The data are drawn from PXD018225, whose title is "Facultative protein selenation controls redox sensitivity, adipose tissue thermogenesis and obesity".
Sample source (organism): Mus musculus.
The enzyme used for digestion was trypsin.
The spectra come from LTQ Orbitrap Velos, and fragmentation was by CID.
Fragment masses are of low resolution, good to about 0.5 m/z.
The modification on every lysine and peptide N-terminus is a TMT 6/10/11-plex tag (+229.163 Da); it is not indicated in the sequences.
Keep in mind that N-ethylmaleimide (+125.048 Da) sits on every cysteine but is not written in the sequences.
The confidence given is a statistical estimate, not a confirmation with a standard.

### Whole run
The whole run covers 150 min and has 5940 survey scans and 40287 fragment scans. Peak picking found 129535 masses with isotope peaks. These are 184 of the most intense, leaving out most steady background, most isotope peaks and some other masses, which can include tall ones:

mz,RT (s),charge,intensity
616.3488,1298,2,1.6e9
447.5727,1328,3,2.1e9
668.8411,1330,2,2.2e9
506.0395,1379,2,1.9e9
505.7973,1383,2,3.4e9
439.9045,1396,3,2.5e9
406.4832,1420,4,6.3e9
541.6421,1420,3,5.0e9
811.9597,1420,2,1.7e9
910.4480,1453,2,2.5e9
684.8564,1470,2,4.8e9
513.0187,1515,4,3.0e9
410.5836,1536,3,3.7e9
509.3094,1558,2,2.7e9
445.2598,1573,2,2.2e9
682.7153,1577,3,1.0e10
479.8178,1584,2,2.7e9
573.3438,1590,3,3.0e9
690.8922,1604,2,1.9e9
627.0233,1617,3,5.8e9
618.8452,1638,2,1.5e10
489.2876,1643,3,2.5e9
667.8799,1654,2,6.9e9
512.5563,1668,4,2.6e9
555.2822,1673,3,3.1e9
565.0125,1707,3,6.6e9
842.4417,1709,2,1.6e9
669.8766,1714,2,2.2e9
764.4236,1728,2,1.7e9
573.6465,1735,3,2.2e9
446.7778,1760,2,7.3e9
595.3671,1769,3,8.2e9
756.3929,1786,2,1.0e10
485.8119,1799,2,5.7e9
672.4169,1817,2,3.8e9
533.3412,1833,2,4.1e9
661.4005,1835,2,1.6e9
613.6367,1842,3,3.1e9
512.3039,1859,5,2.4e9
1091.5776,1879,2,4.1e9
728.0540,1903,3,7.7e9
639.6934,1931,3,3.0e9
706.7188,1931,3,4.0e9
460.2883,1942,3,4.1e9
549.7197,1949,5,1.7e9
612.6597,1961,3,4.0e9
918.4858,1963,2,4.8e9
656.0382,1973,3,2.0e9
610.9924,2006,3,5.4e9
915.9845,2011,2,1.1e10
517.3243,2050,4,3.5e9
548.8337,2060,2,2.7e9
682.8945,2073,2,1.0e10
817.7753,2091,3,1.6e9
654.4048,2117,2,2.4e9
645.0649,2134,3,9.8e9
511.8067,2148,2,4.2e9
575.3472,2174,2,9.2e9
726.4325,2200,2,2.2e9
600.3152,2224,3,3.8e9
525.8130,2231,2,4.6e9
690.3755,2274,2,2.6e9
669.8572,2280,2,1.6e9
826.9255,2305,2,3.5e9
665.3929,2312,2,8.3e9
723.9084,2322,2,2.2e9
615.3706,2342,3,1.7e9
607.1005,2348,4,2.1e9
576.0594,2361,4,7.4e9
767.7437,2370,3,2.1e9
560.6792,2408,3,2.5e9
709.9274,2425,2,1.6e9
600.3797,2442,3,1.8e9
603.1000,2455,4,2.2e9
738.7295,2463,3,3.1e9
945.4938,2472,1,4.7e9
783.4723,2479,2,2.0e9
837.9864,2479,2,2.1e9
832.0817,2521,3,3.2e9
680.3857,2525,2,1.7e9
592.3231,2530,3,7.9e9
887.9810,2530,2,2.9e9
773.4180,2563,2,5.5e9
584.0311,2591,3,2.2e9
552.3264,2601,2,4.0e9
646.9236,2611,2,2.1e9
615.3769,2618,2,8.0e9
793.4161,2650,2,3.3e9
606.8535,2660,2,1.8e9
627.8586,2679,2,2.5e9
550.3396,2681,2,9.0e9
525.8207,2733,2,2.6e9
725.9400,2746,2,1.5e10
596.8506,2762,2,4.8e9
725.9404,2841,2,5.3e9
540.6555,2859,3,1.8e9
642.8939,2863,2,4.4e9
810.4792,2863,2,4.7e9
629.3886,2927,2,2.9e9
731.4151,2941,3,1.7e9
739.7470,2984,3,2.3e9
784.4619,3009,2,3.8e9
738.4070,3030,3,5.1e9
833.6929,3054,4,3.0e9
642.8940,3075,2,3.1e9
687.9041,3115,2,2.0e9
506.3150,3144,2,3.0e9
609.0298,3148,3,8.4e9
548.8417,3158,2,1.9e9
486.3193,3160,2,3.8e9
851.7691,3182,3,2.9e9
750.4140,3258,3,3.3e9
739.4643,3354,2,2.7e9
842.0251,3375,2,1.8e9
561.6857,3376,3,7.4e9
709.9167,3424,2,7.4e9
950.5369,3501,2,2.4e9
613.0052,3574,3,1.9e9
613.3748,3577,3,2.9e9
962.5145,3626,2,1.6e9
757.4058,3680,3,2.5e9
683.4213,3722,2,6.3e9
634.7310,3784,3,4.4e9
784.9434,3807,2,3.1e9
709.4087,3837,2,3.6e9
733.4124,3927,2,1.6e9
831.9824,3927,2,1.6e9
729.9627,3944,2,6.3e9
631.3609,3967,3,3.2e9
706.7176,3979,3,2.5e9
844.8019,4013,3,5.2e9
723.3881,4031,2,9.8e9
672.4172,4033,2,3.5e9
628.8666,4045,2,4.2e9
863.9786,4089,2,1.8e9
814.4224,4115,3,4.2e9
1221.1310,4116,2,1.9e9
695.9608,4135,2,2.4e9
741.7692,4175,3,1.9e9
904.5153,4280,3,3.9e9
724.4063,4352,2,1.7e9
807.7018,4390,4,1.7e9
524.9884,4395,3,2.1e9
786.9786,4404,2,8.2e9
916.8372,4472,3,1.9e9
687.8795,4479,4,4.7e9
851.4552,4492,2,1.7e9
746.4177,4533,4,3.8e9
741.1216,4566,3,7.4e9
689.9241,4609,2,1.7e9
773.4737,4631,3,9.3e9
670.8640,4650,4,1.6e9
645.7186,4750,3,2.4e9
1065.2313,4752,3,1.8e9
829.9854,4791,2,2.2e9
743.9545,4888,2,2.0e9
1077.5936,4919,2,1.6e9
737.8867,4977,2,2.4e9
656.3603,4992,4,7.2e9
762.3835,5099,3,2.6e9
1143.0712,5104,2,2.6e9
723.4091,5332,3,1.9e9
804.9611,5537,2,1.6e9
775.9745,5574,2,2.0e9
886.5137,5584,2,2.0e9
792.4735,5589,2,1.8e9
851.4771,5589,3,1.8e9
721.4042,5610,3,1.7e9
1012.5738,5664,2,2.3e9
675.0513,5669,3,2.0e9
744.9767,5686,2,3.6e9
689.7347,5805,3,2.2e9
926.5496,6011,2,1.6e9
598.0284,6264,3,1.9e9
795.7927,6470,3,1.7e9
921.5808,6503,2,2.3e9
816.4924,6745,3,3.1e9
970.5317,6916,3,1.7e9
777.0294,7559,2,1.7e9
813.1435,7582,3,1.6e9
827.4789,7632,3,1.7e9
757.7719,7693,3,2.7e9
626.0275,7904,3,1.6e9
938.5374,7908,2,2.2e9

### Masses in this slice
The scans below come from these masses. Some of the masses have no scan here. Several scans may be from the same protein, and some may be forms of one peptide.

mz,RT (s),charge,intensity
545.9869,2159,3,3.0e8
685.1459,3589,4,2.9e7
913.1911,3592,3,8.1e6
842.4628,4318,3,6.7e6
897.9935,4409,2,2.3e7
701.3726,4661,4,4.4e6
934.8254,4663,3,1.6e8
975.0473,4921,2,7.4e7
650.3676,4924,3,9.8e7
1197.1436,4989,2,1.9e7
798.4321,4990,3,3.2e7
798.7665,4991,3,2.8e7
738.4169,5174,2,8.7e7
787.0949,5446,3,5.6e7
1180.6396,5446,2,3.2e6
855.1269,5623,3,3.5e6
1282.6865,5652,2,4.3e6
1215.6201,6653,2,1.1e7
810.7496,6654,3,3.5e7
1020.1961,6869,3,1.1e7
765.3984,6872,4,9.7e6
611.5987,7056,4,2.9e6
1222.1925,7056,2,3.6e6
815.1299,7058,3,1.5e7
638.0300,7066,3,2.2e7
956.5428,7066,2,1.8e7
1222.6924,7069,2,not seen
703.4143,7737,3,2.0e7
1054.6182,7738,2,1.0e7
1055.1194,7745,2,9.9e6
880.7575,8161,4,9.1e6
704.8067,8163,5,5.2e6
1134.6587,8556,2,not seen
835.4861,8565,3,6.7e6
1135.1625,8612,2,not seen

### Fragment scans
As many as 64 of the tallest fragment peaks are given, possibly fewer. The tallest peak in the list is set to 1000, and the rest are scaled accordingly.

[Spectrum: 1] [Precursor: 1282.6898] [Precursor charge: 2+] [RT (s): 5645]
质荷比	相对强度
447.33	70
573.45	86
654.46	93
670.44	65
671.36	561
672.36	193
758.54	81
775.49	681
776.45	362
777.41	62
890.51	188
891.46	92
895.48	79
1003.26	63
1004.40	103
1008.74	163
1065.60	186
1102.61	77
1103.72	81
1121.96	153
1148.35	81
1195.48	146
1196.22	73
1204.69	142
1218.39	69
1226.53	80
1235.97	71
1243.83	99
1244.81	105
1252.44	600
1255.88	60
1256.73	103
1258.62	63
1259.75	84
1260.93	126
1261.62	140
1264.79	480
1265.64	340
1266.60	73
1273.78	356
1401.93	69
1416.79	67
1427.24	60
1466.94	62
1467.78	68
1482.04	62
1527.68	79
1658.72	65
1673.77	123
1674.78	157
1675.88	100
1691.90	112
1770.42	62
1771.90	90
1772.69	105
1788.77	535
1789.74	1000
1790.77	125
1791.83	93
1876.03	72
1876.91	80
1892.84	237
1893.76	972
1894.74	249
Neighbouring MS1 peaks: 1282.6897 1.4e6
Likeliest peptide: GRLDSMNVSLNQEDLNLLFR with an M+1 precursor
Confidence in the match: highly likely
Could also be: GRLDSMN(deam)VSLNQEDLNLLFR, less likely
Deamidation and a 13C precursor both add about 1 Da.
From: Intermembrane lipid transfer protein VPS13C (Vps13c, Q8BX70)
Labelled peaks, assuming the first: 654.46 -> b4-NH3, 671.36 -> b4, 672.36 -> b4 iso1, 758.54 -> b5 or y6-NH3, 775.49 -> y6, 776.45 -> y6 iso1, 890.51 -> y7, 891.46 -> y7 iso1, 1004.40 -> y17^2, 1008.74 -> b16^2, 1102.61 -> b8, 1261.62 -> y10, 1416.79 -> b11, 1527.68 -> b12-NH3, 1673.77 -> b13, 1674.78 -> y14, 1675.88 -> y14 iso1, 1788.77 -> b14, 1892.84 -> y16

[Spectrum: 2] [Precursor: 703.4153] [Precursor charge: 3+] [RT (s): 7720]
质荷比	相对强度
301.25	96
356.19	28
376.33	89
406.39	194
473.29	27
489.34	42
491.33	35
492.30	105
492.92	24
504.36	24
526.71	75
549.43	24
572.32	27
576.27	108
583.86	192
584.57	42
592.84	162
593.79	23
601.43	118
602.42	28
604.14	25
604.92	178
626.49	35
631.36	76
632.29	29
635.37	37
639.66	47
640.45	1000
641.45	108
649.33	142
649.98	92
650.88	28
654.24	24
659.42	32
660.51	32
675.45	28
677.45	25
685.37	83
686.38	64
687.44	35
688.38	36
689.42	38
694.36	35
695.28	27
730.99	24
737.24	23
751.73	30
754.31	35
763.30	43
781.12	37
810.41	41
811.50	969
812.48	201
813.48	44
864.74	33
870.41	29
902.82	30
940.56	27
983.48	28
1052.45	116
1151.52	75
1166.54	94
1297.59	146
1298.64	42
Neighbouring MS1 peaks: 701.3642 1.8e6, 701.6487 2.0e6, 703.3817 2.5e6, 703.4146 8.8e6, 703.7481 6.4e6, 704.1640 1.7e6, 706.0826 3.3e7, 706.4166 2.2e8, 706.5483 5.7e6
Likeliest peptide: DALCLINSIPLPQK
Confidence in the match: highly likely
Could also be: n/a
From: Intermembrane lipid transfer protein VPS13C (Vps13c, Q8BX70)
Labelled peaks: 301.25 -> y3^2, 376.33 -> y1, 406.39 -> y5^2, 492.30 -> b6^2, 504.36 -> y2, 549.43 -> b7^2, 583.86 -> b8-H2O^2, 592.84 -> b8^2, 601.43 -> y3, 602.42 -> y3 iso1, 640.45 -> b9-H2O^2, 649.33 -> b9^2, 811.50 -> y5, 812.48 -> y5 iso1, 870.41 -> b5, 983.48 -> b6, 1166.54 -> b8-H2O, 1297.59 -> b9, 1298.64 -> b9 iso1

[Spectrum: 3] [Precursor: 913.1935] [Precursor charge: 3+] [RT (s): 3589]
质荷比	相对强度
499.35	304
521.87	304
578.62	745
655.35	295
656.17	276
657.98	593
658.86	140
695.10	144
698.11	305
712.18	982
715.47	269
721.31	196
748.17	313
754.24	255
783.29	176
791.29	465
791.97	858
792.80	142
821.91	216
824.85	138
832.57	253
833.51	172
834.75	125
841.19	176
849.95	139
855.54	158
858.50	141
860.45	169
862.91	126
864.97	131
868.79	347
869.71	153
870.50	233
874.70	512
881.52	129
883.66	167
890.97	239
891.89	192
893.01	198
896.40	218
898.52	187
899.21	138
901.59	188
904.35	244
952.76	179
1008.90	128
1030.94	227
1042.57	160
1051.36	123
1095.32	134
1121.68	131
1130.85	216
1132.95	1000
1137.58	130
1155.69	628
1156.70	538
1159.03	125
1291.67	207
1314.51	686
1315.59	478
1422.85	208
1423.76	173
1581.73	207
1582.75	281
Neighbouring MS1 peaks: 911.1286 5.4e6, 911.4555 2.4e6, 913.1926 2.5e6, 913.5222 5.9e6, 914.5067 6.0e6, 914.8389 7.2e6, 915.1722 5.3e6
Likeliest peptide: HRIPVPILPGLPMNNHGNYIVR with an M+1 precursor
Confidence in the match: highly likely
Could also be: n/a
From: Electron transfer flavoprotein-ubiquinone oxidoreductase, mitochondrial (Etfdh, Q921G7)
Labelled peaks: 521.87 -> b7^2, 578.62 -> b8^2, 655.35 -> b10^2, 657.98 -> y11^2, 712.18 -> b11^2, 715.47 -> b4-H2O, 721.31 -> y6, 791.29 -> y14^2, 821.91 -> b20^3, 832.57 -> b5, 833.51 -> b5 iso1, 858.50 -> y7, 901.59 -> a6, 904.35 -> y16^2, 1008.90 -> b16^2, 1042.57 -> b7, 1051.36 -> y19^2, 1155.69 -> b8, 1156.70 -> b8 iso1, 1291.67 -> b10-H2O, 1314.51 -> y11, 1315.59 -> y11 iso1, 1422.85 -> b11, 1423.76 -> b11 iso1, 1581.73 -> y14

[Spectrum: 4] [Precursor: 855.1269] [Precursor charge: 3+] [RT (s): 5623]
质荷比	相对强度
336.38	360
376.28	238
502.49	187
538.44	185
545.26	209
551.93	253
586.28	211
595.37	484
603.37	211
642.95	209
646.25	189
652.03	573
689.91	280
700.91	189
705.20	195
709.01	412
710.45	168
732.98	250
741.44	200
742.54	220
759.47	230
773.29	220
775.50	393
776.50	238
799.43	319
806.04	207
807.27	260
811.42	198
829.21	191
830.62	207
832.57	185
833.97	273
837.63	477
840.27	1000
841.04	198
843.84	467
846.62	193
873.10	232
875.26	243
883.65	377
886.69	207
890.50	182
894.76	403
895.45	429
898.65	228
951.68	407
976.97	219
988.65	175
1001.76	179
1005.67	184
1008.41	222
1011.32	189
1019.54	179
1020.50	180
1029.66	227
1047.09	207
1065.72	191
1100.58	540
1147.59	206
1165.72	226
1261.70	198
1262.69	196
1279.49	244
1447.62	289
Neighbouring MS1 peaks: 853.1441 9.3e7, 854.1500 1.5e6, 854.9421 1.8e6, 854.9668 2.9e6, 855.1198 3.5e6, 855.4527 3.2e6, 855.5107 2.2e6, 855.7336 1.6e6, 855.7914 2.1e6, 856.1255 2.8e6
Likeliest peptide: GRLDSMNVSLNQEDLNLLFR
Confidence in the match: almost certain
Could also be: n/a
From: Intermembrane lipid transfer protein VPS13C (Vps13c, Q8BX70)
Labelled peaks: 336.38 -> b4^2, 502.49 -> b7^2, 538.44 -> b3-H2O, 551.93 -> b8^2, 595.37 -> b9^2, 642.95 -> b10-H2O^2, 652.03 -> b10^2, 709.01 -> b11^2, 741.44 -> b5-NH3, 773.29 -> b12^2, 775.50 -> y6, 776.50 -> y6 iso1, 837.63 -> b13^2, 890.50 -> y7, 951.68 -> b15^2, 1008.41 -> b16^2, 1019.54 -> y8, 1147.59 -> y9, 1261.70 -> y10, 1262.69 -> y10 iso1

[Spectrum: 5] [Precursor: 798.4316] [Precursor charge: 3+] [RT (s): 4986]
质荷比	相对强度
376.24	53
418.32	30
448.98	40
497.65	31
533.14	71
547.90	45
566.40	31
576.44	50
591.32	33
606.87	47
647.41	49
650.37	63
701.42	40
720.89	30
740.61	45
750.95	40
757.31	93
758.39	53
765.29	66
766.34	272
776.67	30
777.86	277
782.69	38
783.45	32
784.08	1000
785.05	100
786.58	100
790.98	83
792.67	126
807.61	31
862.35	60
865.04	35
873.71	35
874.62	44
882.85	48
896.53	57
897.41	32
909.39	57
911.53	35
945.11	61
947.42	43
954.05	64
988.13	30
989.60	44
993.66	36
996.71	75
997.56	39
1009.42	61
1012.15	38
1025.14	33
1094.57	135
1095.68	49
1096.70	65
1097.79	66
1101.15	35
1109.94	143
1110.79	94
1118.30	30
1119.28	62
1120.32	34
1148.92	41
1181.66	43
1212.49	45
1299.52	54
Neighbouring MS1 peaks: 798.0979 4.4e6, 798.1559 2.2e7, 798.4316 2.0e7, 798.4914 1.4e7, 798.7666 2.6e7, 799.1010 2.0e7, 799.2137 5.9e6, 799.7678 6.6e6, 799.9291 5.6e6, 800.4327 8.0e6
Likeliest peptide: GLPVSCTAESPTPQALAAGIR
Confidence in the match: highly likely
Could also be: n/a
From: Uroporphyrinogen-III synthase (Uros, P51163)
Labelled peaks: 547.90 -> y11^2, 591.32 -> y12^2, 792.67 -> prec-H2O^3, 896.53 -> y9, 911.53 -> b6, 1094.57 -> y11, 1095.68 -> y11 iso1, 1109.94 -> b20^2, 1181.66 -> y12, 1212.49 -> b9, 1299.52 -> b10

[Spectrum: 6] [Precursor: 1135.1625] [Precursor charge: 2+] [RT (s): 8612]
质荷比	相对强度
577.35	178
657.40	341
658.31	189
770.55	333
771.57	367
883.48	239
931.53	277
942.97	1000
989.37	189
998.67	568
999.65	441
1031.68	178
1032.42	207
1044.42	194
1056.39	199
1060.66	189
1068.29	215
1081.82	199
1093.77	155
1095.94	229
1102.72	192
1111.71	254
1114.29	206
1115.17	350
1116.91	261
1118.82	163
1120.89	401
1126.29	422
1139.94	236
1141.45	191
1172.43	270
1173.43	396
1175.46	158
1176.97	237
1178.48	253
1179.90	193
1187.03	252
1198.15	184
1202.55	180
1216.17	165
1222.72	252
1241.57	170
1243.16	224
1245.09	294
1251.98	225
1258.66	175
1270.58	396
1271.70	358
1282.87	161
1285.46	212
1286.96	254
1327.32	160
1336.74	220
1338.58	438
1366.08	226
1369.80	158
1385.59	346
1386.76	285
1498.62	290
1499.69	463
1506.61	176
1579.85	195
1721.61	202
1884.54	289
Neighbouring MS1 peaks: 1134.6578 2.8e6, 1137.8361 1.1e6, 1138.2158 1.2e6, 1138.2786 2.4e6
Likeliest peptide: SNLLILDFGTFQLNSK with an M+1 precursor
Confidence in the match: about even
Could also be: n/a
From: Intermembrane lipid transfer protein VPS13C (Vps13c, Q8BX70), if the peptide is right
Labelled peaks: 577.35 -> y3, 657.40 -> b4, 658.31 -> b4 iso1, 770.55 -> b5, 883.48 -> b6, 998.67 -> b7, 999.65 -> b7 iso1, 1202.55 -> b9, 1270.58 -> y9, 1271.70 -> y9 iso1, 1385.59 -> y10, 1386.76 -> y10 iso1, 1498.62 -> y11

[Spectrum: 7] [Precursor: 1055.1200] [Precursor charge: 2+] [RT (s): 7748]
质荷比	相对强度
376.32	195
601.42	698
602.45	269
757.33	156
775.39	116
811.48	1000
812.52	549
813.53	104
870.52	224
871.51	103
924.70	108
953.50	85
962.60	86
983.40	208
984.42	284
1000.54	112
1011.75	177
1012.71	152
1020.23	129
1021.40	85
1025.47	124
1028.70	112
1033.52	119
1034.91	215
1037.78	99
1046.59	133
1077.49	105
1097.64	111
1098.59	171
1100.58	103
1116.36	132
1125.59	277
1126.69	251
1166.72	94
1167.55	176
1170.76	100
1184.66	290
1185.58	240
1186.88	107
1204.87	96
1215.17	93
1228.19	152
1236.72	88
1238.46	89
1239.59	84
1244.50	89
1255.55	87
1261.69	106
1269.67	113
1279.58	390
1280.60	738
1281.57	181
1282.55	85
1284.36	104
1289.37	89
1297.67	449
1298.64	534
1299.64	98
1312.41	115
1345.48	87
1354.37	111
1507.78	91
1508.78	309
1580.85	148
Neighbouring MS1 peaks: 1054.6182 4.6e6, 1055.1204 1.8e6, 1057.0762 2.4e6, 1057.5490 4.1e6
Likeliest peptide: DALCLINSIPLPQK with an M+1 precursor
Confidence in the match: highly likely
Could also be: n/a
From: Intermembrane lipid transfer protein VPS13C (Vps13c, Q8BX70)
Labelled peaks: 376.32 -> y1, 601.42 -> y3, 602.45 -> y3 iso1, 757.33 -> b4, 811.48 -> y5, 812.52 -> y5 iso1, 870.52 -> b5, 871.51 -> b5 iso1, 924.70 -> y6, 983.40 -> b6, 1011.75 -> y7, 1097.64 -> b7, 1125.59 -> y8, 1167.55 -> b8-NH3, 1184.66 -> b8, 1185.58 -> b8 iso1, 1269.67 -> a9, 1280.60 -> b9-NH3, 1281.57 -> b9-NH3 iso1, 1297.67 -> b9, 1507.78 -> b11

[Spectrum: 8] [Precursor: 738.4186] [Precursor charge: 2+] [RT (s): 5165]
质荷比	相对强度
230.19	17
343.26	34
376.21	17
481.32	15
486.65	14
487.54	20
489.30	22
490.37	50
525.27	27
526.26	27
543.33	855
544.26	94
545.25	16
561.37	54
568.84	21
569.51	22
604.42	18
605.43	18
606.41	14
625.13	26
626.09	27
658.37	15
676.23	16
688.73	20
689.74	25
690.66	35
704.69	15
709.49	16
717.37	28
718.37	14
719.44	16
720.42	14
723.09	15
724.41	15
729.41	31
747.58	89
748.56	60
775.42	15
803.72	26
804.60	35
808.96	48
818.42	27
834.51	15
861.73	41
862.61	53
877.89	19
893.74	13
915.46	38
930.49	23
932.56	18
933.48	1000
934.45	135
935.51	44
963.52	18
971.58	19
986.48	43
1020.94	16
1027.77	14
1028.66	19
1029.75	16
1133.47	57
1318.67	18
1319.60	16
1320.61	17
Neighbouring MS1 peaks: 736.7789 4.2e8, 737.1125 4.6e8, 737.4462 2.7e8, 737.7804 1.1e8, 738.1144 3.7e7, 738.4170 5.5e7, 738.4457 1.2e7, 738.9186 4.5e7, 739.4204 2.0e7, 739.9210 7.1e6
Likeliest peptide: LFAWADPTGIR
Confidence in the match: almost certain
Could also be: n/a
From: Intermembrane lipid transfer protein VPS13C (Vps13c, Q8BX70)
Labelled peaks: 343.26 -> b1, 490.37 -> b2, 525.27 -> y5-H2O, 543.33 -> y5, 544.26 -> y5 iso1, 561.37 -> b3, 747.58 -> b4, 818.42 -> b5, 933.48 -> b6, 934.45 -> b6 iso1, 986.48 -> y9, 1133.47 -> y10

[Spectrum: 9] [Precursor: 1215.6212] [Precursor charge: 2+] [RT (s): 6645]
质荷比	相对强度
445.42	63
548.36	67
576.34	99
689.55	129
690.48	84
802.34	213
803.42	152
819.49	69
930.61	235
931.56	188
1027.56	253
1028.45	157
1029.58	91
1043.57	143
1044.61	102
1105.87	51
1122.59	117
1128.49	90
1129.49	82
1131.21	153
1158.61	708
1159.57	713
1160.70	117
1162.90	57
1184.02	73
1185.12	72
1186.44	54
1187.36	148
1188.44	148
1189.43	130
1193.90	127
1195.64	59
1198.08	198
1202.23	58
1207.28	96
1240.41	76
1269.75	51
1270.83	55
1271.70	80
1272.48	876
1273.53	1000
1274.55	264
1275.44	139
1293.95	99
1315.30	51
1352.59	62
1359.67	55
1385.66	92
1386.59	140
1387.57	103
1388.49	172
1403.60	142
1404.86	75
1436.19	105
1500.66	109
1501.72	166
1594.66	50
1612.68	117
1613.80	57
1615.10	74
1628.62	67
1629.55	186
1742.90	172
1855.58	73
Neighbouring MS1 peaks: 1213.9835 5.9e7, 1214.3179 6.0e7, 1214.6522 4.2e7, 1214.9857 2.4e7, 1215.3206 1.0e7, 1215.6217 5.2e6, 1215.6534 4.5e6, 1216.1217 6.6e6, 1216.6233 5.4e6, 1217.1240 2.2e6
Likeliest peptide: TNMLLQLDGSTPICEDIGR
Confidence in the match: almost certain
Could also be: n/a
From: Mitochondrial-processing peptidase subunit beta (Pmpcb, Q9CXT8)
Labelled peaks: 445.42 -> b2, 548.36 -> a3, 576.34 -> b3, 689.55 -> b4, 802.34 -> b5, 930.61 -> b6, 1027.56 -> y8, 1028.45 -> y8 iso1, 1043.57 -> b7, 1044.61 -> b7 iso1, 1128.49 -> y9, 1158.61 -> b8, 1272.48 -> y11, 1385.66 -> b11-H2O, 1386.59 -> b11-NH3, 1403.60 -> b11, 1500.66 -> y13 or b12, 1628.62 -> y14

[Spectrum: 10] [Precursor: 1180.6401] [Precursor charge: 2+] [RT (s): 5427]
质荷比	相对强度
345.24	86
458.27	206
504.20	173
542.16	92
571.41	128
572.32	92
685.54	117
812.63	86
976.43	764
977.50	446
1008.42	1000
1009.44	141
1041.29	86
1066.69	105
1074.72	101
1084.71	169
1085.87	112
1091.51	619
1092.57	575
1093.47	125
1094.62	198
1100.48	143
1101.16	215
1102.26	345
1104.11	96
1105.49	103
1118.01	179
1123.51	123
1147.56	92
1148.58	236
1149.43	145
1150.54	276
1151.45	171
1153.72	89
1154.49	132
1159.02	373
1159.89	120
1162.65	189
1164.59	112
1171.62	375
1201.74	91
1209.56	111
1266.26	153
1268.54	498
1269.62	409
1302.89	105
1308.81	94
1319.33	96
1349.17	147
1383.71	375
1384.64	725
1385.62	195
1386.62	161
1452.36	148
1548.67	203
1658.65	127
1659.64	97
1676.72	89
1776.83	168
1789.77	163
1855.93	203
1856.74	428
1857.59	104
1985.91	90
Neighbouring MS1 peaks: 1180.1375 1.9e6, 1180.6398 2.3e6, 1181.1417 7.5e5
Likeliest peptide: DLILQCLDDKDESIR with an M+1 precursor
Confidence in the match: highly likely
Could also be: n/a
From: AP-3 complex subunit delta-1 (Ap3d1, O54774)
Labelled peaks: 345.24 -> b1, 458.27 -> b2, 504.20 -> y4, 571.41 -> b3, 812.63 -> b5, 976.43 -> y6, 977.50 -> y6 iso1, 1008.42 -> y14^2, 1091.51 -> y7, 1153.72 -> b7, 1268.54 -> b8, 1269.62 -> b8 iso1, 1383.71 -> b9, 1658.65 -> y11-NH3, 1659.64 -> y11-NH3 iso1, 1855.93 -> b11

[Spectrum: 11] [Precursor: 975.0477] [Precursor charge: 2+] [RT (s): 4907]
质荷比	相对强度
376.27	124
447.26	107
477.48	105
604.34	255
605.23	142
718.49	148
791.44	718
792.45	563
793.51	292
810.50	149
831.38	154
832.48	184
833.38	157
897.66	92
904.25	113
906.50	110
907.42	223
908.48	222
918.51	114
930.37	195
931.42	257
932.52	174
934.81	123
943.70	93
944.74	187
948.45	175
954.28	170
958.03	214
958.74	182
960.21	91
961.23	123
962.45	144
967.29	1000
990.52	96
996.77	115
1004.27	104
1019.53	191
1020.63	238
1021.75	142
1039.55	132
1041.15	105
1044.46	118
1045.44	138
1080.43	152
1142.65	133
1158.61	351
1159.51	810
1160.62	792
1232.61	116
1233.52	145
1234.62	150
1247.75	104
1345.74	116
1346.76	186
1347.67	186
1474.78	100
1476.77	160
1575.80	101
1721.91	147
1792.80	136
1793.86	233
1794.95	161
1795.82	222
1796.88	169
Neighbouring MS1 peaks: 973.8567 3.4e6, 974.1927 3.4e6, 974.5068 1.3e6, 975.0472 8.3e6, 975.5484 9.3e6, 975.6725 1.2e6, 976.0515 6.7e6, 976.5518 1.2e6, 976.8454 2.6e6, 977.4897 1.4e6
Likeliest peptide: NMELNVLDSLNTK
Confidence in the match: almost certain
Could also be: n/a
From: AP-3 complex subunit delta-1 (Ap3d1, O54774)
Labelled peaks: 376.27 -> y1, 447.26 -> a2, 604.34 -> b3, 791.44 -> y5, 831.38 -> b5, 906.50 -> y6, 930.37 -> b6, 1019.53 -> y7, 1158.61 -> b8, 1232.61 -> y9, 1345.74 -> y10, 1474.78 -> y11

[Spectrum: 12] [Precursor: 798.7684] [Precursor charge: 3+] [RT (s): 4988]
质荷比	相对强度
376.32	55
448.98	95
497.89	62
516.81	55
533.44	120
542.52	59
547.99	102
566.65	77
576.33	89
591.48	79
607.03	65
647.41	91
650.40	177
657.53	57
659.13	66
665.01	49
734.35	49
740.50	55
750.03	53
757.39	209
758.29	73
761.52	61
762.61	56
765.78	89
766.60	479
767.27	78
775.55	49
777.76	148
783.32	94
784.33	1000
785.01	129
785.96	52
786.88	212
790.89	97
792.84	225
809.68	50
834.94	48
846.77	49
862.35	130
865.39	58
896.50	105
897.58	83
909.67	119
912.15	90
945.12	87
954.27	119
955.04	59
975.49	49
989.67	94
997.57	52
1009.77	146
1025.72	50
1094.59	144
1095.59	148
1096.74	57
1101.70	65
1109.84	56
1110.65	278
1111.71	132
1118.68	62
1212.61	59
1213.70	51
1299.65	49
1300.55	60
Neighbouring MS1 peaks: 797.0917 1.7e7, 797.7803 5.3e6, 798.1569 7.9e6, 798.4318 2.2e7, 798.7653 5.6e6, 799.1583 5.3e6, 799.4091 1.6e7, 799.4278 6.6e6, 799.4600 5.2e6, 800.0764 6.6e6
Likeliest peptide: GLPVSCTAESPTPQALAAGIR with an M+1 precursor
Confidence in the match: about even
Could also be: n/a
From: Uroporphyrinogen-III synthase (Uros, P51163), if the peptide is right
Labelled peaks: 448.98 -> y9^2, 547.99 -> y11^2, 591.48 -> y12^2, 650.40 -> b10^2, 792.84 -> prec-H2O^3, 862.35 -> b14^2, 896.50 -> y9, 945.12 -> b16-H2O^2, 954.27 -> b16^2, 989.67 -> b17^2, 1094.59 -> y11, 1212.61 -> b9, 1213.70 -> b9 iso1, 1299.65 -> b10

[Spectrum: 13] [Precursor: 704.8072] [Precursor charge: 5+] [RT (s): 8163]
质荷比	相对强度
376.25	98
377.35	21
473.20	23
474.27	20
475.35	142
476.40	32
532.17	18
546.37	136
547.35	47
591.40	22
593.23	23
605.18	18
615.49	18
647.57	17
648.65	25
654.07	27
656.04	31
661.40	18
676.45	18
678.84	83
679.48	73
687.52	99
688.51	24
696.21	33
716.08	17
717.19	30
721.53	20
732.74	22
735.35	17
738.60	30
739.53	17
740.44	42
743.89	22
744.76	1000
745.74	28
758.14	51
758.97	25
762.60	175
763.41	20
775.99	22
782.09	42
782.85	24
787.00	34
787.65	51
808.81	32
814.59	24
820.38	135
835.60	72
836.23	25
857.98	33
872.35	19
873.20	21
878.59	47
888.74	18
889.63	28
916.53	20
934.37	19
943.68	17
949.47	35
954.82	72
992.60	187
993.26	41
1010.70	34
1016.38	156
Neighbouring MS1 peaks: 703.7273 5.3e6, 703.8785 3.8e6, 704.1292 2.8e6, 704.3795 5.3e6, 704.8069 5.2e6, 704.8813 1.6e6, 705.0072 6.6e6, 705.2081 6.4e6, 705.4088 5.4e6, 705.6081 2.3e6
Likeliest peptide: YISQCIDEIKQELKQDNIAVK
Confidence in the match: almost certain
Could also be: n/a
From: AP-3 complex subunit delta-1 (Ap3d1, O54774)
Labelled peaks: 376.25 -> y1, 377.35 -> y1 iso1, 475.35 -> y2, 476.40 -> y2 iso1, 546.37 -> y3, 547.35 -> y3 iso1, 687.52 -> y8^2, 721.53 -> b4, 820.38 -> y15^3, 949.47 -> b5, 992.60 -> b18^3, 1016.38 -> y7 or b19^3

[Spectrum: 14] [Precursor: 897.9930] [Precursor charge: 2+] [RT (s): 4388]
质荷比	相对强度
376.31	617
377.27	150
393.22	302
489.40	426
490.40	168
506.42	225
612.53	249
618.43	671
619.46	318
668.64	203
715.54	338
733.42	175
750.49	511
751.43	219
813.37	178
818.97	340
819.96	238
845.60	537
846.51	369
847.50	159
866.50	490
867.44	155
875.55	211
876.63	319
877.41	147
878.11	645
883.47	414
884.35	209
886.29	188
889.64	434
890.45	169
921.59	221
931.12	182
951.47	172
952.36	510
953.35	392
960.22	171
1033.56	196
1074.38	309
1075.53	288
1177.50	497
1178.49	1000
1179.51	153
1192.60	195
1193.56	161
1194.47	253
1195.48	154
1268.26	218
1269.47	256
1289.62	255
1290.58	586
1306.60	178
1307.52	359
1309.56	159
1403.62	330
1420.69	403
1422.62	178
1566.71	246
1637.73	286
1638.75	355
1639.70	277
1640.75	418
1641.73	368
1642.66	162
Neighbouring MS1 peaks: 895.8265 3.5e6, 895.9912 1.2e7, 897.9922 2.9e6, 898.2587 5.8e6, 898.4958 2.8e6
Likeliest peptide: YISQCIDEIK
Confidence in the match: almost certain
Could also be: n/a
From: AP-3 complex subunit delta-1 (Ap3d1, O54774)
Labelled peaks: 376.31 -> y1, 377.27 -> y1 iso1, 393.22 -> b1, 489.40 -> y2, 490.40 -> y2 iso1, 506.42 -> b2, 618.43 -> y3, 619.46 -> y3 iso1, 733.42 -> y4, 846.51 -> y5, 847.50 -> y5 iso1, 1177.50 -> b7, 1289.62 -> y8 or b8-NH3, 1306.60 -> b8

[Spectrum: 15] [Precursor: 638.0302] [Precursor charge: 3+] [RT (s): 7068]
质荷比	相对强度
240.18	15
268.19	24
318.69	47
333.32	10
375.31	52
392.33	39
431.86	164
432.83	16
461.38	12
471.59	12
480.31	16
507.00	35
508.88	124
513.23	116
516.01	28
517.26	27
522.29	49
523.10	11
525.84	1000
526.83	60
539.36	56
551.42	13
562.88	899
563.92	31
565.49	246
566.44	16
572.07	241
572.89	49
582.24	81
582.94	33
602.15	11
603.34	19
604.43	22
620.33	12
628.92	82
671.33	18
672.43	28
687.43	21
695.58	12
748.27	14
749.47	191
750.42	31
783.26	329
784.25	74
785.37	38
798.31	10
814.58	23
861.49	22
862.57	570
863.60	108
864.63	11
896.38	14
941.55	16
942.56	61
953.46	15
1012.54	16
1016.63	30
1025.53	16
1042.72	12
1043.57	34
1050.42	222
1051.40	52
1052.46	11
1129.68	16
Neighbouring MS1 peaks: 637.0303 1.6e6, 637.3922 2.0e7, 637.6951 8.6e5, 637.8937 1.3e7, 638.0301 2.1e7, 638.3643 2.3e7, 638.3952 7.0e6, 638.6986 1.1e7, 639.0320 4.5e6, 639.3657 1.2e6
Likeliest peptide: IPVPILPGLPMNNHGN
Confidence in the match: highly likely
Could also be: n/a
From: Electron transfer flavoprotein-ubiquinone oxidoreductase, mitochondrial (Etfdh, Q921G7)
Labelled peaks: 392.33 -> y7^2, 431.86 -> b6^2, 508.88 -> b8^2, 525.84 -> y10^2, 539.36 -> b3, 565.49 -> b9^2, 582.24 -> y11^2, 687.43 -> y13^2, 749.47 -> b5, 750.42 -> b5 iso1, 783.26 -> y7, 784.25 -> y7 iso1, 862.57 -> b6, 863.60 -> b6 iso1, 896.38 -> y8, 1016.63 -> b8, 1050.42 -> y10, 1051.40 -> y10 iso1, 1129.68 -> b9

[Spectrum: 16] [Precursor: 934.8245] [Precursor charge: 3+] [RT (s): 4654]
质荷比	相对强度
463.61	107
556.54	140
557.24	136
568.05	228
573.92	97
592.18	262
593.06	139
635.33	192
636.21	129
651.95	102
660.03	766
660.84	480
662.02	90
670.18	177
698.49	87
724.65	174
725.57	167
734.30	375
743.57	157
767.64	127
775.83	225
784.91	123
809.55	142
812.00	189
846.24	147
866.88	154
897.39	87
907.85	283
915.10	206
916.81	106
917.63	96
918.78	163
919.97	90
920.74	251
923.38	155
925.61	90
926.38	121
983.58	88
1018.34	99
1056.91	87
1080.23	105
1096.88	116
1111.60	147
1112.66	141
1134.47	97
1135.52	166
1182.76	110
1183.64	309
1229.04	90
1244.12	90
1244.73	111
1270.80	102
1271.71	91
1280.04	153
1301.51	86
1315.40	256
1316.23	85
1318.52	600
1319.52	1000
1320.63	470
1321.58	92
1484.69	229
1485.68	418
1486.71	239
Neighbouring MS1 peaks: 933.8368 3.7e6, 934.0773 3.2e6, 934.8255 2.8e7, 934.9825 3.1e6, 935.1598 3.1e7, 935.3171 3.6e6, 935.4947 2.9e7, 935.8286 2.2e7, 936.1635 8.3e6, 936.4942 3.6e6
Likeliest peptide: ILLENLGEASSQPSPTQYAQEAAR
Confidence in the match: highly likely
Could also be: n/a
From: Intermembrane lipid transfer protein VPS13C (Vps13c, Q8BX70)
Labelled peaks: 557.24 -> y5-NH3, 568.05 -> y10^2, 660.03 -> y12^2, 698.49 -> b4, 734.30 -> b12-H2O^2, 767.64 -> y14^2, 925.61 -> b6, 1111.60 -> b8, 1134.47 -> y10, 1182.76 -> b9, 1318.52 -> y12, 1484.69 -> b12

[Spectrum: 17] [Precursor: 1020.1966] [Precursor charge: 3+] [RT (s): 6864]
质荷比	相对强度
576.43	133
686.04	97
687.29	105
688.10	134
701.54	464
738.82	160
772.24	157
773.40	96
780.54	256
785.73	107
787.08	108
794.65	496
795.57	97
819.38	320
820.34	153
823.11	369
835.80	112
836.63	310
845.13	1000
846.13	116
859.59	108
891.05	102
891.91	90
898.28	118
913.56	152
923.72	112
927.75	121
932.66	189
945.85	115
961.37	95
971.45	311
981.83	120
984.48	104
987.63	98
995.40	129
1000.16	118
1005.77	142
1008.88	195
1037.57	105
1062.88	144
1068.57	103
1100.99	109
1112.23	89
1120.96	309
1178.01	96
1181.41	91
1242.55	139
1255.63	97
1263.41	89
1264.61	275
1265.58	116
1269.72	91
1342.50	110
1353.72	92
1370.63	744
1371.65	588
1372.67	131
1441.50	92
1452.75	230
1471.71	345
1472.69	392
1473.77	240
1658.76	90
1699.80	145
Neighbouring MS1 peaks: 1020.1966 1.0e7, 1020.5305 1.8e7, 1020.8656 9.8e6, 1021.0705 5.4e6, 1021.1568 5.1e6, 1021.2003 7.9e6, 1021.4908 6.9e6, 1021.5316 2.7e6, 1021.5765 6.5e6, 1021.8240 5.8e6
Likeliest peptide: EFSLLTTNEHWTPCILNEAEK
Confidence in the match: almost certain
Could also be: n/a
From: Intermembrane lipid transfer protein VPS13C (Vps13c, Q8BX70)
Labelled peaks: 576.43 -> y3, 686.04 -> y9^2, 687.29 -> y4-H2O, 701.54 -> b10^2, 794.65 -> b11^2, 819.38 -> y5 or b5, 823.11 -> y18^3, 845.13 -> b12^2, 1120.96 -> y16^2 or b16^2, 1178.01 -> b17^2, 1242.55 -> b18^2, 1255.63 -> y8-H2O, 1264.61 -> b9, 1265.58 -> b9 iso1, 1370.63 -> y9, 1371.65 -> y9 iso1, 1471.71 -> y10, 1472.69 -> y10 iso1

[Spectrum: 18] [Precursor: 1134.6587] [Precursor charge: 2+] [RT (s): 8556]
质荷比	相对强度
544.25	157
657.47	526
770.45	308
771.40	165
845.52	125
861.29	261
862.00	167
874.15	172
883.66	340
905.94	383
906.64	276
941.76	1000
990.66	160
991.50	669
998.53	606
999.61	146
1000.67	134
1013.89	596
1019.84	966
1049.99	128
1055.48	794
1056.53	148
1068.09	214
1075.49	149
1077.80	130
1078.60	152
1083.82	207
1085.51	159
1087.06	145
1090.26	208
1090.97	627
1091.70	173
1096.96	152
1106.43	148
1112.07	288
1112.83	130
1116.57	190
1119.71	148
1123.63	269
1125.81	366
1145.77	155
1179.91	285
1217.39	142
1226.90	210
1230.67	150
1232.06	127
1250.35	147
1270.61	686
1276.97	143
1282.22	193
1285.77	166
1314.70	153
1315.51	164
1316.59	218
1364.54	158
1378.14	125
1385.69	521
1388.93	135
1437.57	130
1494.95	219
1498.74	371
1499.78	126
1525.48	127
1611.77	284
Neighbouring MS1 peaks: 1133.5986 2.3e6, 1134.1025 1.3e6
Likeliest peptide: SNLLILDFGTFQLNSK
Confidence in the match: highly likely
Could also be: n/a
From: Intermembrane lipid transfer protein VPS13C (Vps13c, Q8BX70)
Labelled peaks: 544.25 -> b3, 657.47 -> b4, 770.45 -> b5, 771.40 -> b5 iso1, 883.66 -> b6, 998.53 -> b7, 999.61 -> b7 iso1, 1123.63 -> y8, 1125.81 -> prec-H2O^2, 1145.77 -> b8, 1270.61 -> y9, 1285.77 -> b10-H2O, 1385.69 -> y10, 1498.74 -> y11, 1499.78 -> y11 iso1, 1611.77 -> y12

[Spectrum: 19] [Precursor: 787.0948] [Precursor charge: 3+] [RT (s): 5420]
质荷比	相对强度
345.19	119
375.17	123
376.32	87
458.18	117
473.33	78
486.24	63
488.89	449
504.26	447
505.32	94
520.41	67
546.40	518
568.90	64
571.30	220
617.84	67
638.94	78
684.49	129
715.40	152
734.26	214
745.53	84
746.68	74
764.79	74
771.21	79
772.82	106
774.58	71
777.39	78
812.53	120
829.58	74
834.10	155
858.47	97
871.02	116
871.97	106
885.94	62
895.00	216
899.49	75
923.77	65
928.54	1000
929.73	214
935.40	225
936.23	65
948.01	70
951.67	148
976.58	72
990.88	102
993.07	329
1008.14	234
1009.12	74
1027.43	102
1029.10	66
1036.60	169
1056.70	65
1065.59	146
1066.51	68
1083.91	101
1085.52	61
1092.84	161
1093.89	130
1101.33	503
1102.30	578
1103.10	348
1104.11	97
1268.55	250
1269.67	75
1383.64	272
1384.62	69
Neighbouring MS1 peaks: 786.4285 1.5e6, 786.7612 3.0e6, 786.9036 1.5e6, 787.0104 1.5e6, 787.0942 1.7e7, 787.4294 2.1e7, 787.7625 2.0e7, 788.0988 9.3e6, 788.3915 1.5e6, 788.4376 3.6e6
Likeliest peptide: DLILQCLDDKDESIR
Confidence in the match: almost certain
Could also be: n/a
From: AP-3 complex subunit delta-1 (Ap3d1, O54774)
Labelled peaks: 345.19 -> b1, 375.17 -> y3, 458.18 -> b2, 486.24 -> y4-H2O, 488.89 -> y6^2, 504.26 -> y4, 505.32 -> y4 iso1, 546.40 -> y7^2, 571.30 -> b3, 684.49 -> b4, 774.58 -> y10^2, 812.53 -> b5, 871.02 -> b10^2, 885.94 -> y12-H2O^2, 895.00 -> y12^2, 928.54 -> b11^2, 951.67 -> y13^2, 976.58 -> y6, 993.07 -> b12^2, 1008.14 -> y14^2, 1027.43 -> b13-H2O^2, 1036.60 -> b13^2, 1092.84 -> b14^2, 1268.55 -> b8, 1269.67 -> b8 iso1, 1383.64 -> b9, 1384.62 -> b9 iso1

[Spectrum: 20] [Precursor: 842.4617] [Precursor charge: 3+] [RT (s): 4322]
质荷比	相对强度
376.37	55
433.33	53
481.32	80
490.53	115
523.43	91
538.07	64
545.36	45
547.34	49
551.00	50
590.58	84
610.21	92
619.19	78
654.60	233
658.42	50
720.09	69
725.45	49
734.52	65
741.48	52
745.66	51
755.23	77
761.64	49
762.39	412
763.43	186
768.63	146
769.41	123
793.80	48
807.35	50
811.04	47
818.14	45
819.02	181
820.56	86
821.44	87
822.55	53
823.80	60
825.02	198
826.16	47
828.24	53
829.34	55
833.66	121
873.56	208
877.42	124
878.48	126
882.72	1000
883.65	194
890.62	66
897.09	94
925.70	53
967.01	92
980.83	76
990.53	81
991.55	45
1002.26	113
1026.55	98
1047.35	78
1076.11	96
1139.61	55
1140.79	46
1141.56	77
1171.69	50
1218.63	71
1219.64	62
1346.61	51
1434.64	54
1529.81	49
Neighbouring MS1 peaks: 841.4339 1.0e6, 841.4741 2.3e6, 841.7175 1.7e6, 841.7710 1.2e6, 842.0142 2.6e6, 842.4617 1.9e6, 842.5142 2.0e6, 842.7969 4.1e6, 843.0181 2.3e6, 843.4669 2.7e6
Likeliest peptide: AAQIGAHTLSGACLDPAAFK
Confidence in the match: almost certain
Could also be: n/a
From: Electron transfer flavoprotein-ubiquinone oxidoreductase, mitochondrial (Etfdh, Q921G7)
Labelled peaks: 376.37 -> y1, 490.53 -> b8^2, 523.43 -> y2, 590.58 -> b10^2, 654.60 -> b12^2, 741.48 -> b6, 762.39 -> y5, 763.43 -> y5 iso1, 768.63 -> b13^2, 825.02 -> b14^2, 873.56 -> b15-H2O^2, 877.42 -> y6, 878.48 -> b7, 882.72 -> b15^2, 990.53 -> y7, 991.55 -> y7 iso1, 1002.26 -> b18^2, 1346.61 -> y10

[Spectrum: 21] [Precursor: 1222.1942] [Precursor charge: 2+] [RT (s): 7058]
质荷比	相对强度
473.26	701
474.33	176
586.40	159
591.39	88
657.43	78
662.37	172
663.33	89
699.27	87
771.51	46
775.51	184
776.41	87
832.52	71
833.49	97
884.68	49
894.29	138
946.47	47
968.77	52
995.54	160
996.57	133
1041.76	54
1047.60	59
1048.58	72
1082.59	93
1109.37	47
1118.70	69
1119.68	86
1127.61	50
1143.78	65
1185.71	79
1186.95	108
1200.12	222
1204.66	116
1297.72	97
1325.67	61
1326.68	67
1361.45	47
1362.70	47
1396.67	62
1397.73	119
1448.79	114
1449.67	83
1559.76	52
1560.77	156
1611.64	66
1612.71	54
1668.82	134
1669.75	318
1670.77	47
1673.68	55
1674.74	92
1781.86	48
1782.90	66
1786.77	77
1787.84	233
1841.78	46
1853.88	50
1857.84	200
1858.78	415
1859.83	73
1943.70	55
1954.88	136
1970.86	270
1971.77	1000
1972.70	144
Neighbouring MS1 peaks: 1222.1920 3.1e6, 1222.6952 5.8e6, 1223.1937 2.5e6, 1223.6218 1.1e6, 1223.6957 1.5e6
Likeliest peptide: LFTAIGYSENAYNLALPK
Confidence in the match: almost certain
Could also be: n/a
From: Intermembrane lipid transfer protein VPS13C (Vps13c, Q8BX70)
Labelled peaks: 473.26 -> y2, 474.33 -> y2 iso1, 586.40 -> y3, 591.39 -> b3, 657.43 -> y4, 662.37 -> b4, 663.33 -> b4 iso1, 775.51 -> b5, 776.41 -> b5 iso1, 832.52 -> b6, 884.68 -> y6, 995.54 -> b7, 1047.60 -> y7, 1082.59 -> b8, 1118.70 -> y8, 1325.67 -> b10, 1396.67 -> b11, 1448.79 -> y11, 1449.67 -> y11 iso1, 1559.76 -> b12, 1668.82 -> y13, 1673.68 -> b13, 1781.86 -> y14, 1782.90 -> y14 iso1, 1786.77 -> b14, 1857.84 -> b15, 1970.86 -> b16

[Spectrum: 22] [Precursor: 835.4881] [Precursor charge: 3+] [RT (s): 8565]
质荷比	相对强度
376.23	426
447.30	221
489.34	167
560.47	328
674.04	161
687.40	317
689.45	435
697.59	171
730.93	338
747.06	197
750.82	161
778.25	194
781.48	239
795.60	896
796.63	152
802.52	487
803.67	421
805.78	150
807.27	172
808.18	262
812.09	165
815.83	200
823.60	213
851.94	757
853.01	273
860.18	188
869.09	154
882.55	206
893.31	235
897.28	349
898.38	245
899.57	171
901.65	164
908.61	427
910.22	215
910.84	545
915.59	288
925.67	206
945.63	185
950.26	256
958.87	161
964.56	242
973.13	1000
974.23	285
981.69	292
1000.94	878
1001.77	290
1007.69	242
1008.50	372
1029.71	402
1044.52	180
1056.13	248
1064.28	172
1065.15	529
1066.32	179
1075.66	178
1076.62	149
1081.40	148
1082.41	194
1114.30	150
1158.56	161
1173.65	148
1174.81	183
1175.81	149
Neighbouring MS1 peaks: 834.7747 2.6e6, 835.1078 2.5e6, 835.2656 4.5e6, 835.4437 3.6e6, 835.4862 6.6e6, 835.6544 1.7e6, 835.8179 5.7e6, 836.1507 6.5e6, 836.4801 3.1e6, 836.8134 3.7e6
Likeliest peptide: IVLAAAGGVCHNELLELAK
Confidence in the match: almost certain
Could also be: n/a
From: Mitochondrial-processing peptidase subunit beta (Pmpcb, Q9CXT8)
Labelled peaks: 376.23 -> y1, 447.30 -> y2, 560.47 -> y3, 674.04 -> b11^2, 689.45 -> y4, 697.59 -> b5, 730.93 -> b12^2, 795.60 -> b13^2, 802.52 -> y5, 812.09 -> y11^2, 851.94 -> b14^2, 869.09 -> y13^2, 882.55 -> b8, 908.61 -> b15^2, 915.59 -> y6, 973.13 -> b16^2, 981.69 -> b9, 1029.71 -> b17^2, 1044.52 -> y7, 1056.13 -> b18-H2O^2, 1065.15 -> b18^2, 1158.56 -> y8

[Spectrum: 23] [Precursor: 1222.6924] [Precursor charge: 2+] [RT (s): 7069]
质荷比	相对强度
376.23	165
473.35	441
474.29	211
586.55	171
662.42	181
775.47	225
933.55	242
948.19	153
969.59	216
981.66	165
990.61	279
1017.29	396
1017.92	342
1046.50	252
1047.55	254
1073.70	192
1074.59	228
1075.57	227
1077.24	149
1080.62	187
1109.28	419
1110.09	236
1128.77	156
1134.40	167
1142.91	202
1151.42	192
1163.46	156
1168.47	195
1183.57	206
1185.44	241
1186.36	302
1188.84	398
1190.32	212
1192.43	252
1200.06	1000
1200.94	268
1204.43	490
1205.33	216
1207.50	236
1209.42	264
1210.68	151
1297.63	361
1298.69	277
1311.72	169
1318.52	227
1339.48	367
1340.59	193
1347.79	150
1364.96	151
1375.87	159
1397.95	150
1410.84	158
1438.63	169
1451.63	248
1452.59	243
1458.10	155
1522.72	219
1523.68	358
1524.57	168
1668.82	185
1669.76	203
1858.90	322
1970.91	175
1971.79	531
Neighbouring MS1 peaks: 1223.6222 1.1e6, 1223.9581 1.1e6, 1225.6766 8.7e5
Likeliest peptide: LFTAIGYSENAYNLALPK with an M+1 precursor
Confidence in the match: about even
Could also be: LFTAIGYSEN(deam)AYNLALPK, less likely
Deamidation and a 13C precursor both add about 1 Da.
From: Intermembrane lipid transfer protein VPS13C (Vps13c, Q8BX70), if the peptide is right
Labelled peaks, assuming the first: 376.23 -> y1, 473.35 -> y2, 586.55 -> y3, 662.42 -> b4, 775.47 -> b5, 1047.55 -> y7, 1668.82 -> y13, 1669.76 -> y13 iso1, 1970.91 -> b16

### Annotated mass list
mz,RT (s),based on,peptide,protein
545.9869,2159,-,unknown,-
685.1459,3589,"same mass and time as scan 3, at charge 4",HRIPVPILPGLPMNNHGNYIVR with an M+1 precursor,Etfdh
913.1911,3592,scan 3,HRIPVPILPGLPMNNHGNYIVR with an M+1 precursor,Etfdh
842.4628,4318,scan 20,AAQIGAHTLSGACLDPAAFK,Etfdh
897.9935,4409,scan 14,YISQCIDEIK,Ap3d1
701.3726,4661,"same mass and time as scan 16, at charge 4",ILLENLGEASSQPSPTQYAQEAAR,Vps13c
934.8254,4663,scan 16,ILLENLGEASSQPSPTQYAQEAAR,Vps13c
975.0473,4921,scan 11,NMELNVLDSLNTK,Ap3d1
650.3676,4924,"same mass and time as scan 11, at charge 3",NMELNVLDSLNTK,Ap3d1
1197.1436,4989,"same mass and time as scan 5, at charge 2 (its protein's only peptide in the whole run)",GLPVSCTAESPTPQALAAGIR,Uros (rests on one peptide)
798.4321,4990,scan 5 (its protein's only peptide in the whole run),GLPVSCTAESPTPQALAAGIR,Uros (rests on one peptide)
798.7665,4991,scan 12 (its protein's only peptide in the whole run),GLPVSCTAESPTPQALAAGIR with an M+1 precursor (uncertain),"Uros, if the peptide is right (rests on one peptide)"
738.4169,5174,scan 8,LFAWADPTGIR,Vps13c
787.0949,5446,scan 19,DLILQCLDDKDESIR,Ap3d1
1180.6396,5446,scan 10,DLILQCLDDKDESIR with an M+1 precursor,Ap3d1
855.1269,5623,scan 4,GRLDSMNVSLNQEDLNLLFR,Vps13c
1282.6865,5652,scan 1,GRLDSMNVSLNQEDLNLLFR with an M+1 precursor,Vps13c
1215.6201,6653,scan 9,TNMLLQLDGSTPICEDIGR,Pmpcb
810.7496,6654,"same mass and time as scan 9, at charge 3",TNMLLQLDGSTPICEDIGR,Pmpcb
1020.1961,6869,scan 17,EFSLLTTNEHWTPCILNEAEK,Vps13c
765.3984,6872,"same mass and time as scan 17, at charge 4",EFSLLTTNEHWTPCILNEAEK,Vps13c
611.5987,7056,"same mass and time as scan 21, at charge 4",LFTAIGYSENAYNLALPK,Vps13c
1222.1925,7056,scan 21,LFTAIGYSENAYNLALPK,Vps13c
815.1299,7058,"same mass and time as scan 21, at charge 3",LFTAIGYSENAYNLALPK,Vps13c
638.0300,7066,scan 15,IPVPILPGLPMNNHGN,Etfdh
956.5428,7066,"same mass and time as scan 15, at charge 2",IPVPILPGLPMNNHGN,Etfdh
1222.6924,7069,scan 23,LFTAIGYSENAYNLALPK with an M+1 precursor (only a guess),"Vps13c, if the peptide is right"
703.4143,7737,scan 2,DALCLINSIPLPQK,Vps13c
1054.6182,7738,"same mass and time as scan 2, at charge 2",DALCLINSIPLPQK,Vps13c
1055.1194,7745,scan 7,DALCLINSIPLPQK with an M+1 precursor,Vps13c
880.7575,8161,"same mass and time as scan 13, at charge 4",YISQCIDEIKQELKQDNIAVK,Ap3d1
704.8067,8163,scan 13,YISQCIDEIKQELKQDNIAVK,Ap3d1
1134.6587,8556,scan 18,SNLLILDFGTFQLNSK,Vps13c
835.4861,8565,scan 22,IVLAAAGGVCHNELLELAK,Pmpcb
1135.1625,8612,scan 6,SNLLILDFGTFQLNSK with an M+1 precursor (only a guess),"Vps13c, if the peptide is right"

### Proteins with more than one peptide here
- Scans 1, 2, 4, 7, 8, 16, 17, 18 and 21: 7 peptides of Intermembrane lipid transfer protein VPS13C (Vps13c, Q8BX70). These scans cover residues 224-244, 507-524, 710-725, 823-836, 1344-1363, 1878-1901 and 3003-3013 of its 3748 residues. Scans 6 and 23 may belong here too.
- Scans 3, 15 and 20: 3 peptides of Electron transfer flavoprotein-ubiquinone oxidoreductase, mitochondrial (Etfdh, Q921G7). These scans cover residues 105-124 and 153-174 of its 616 residues.
- Scans 9 and 22: 2 peptides of Mitochondrial-processing peptidase subunit beta (Pmpcb, Q9CXT8). These scans cover residues 239-257 and 406-424 of its 489 residues.
- Scans 10, 11, 13, 14 and 19: 4 peptides of AP-3 complex subunit delta-1 (Ap3d1, O54774). These scans cover residues 35-55, 343-357 and 1009-1021 of its 1199 residues.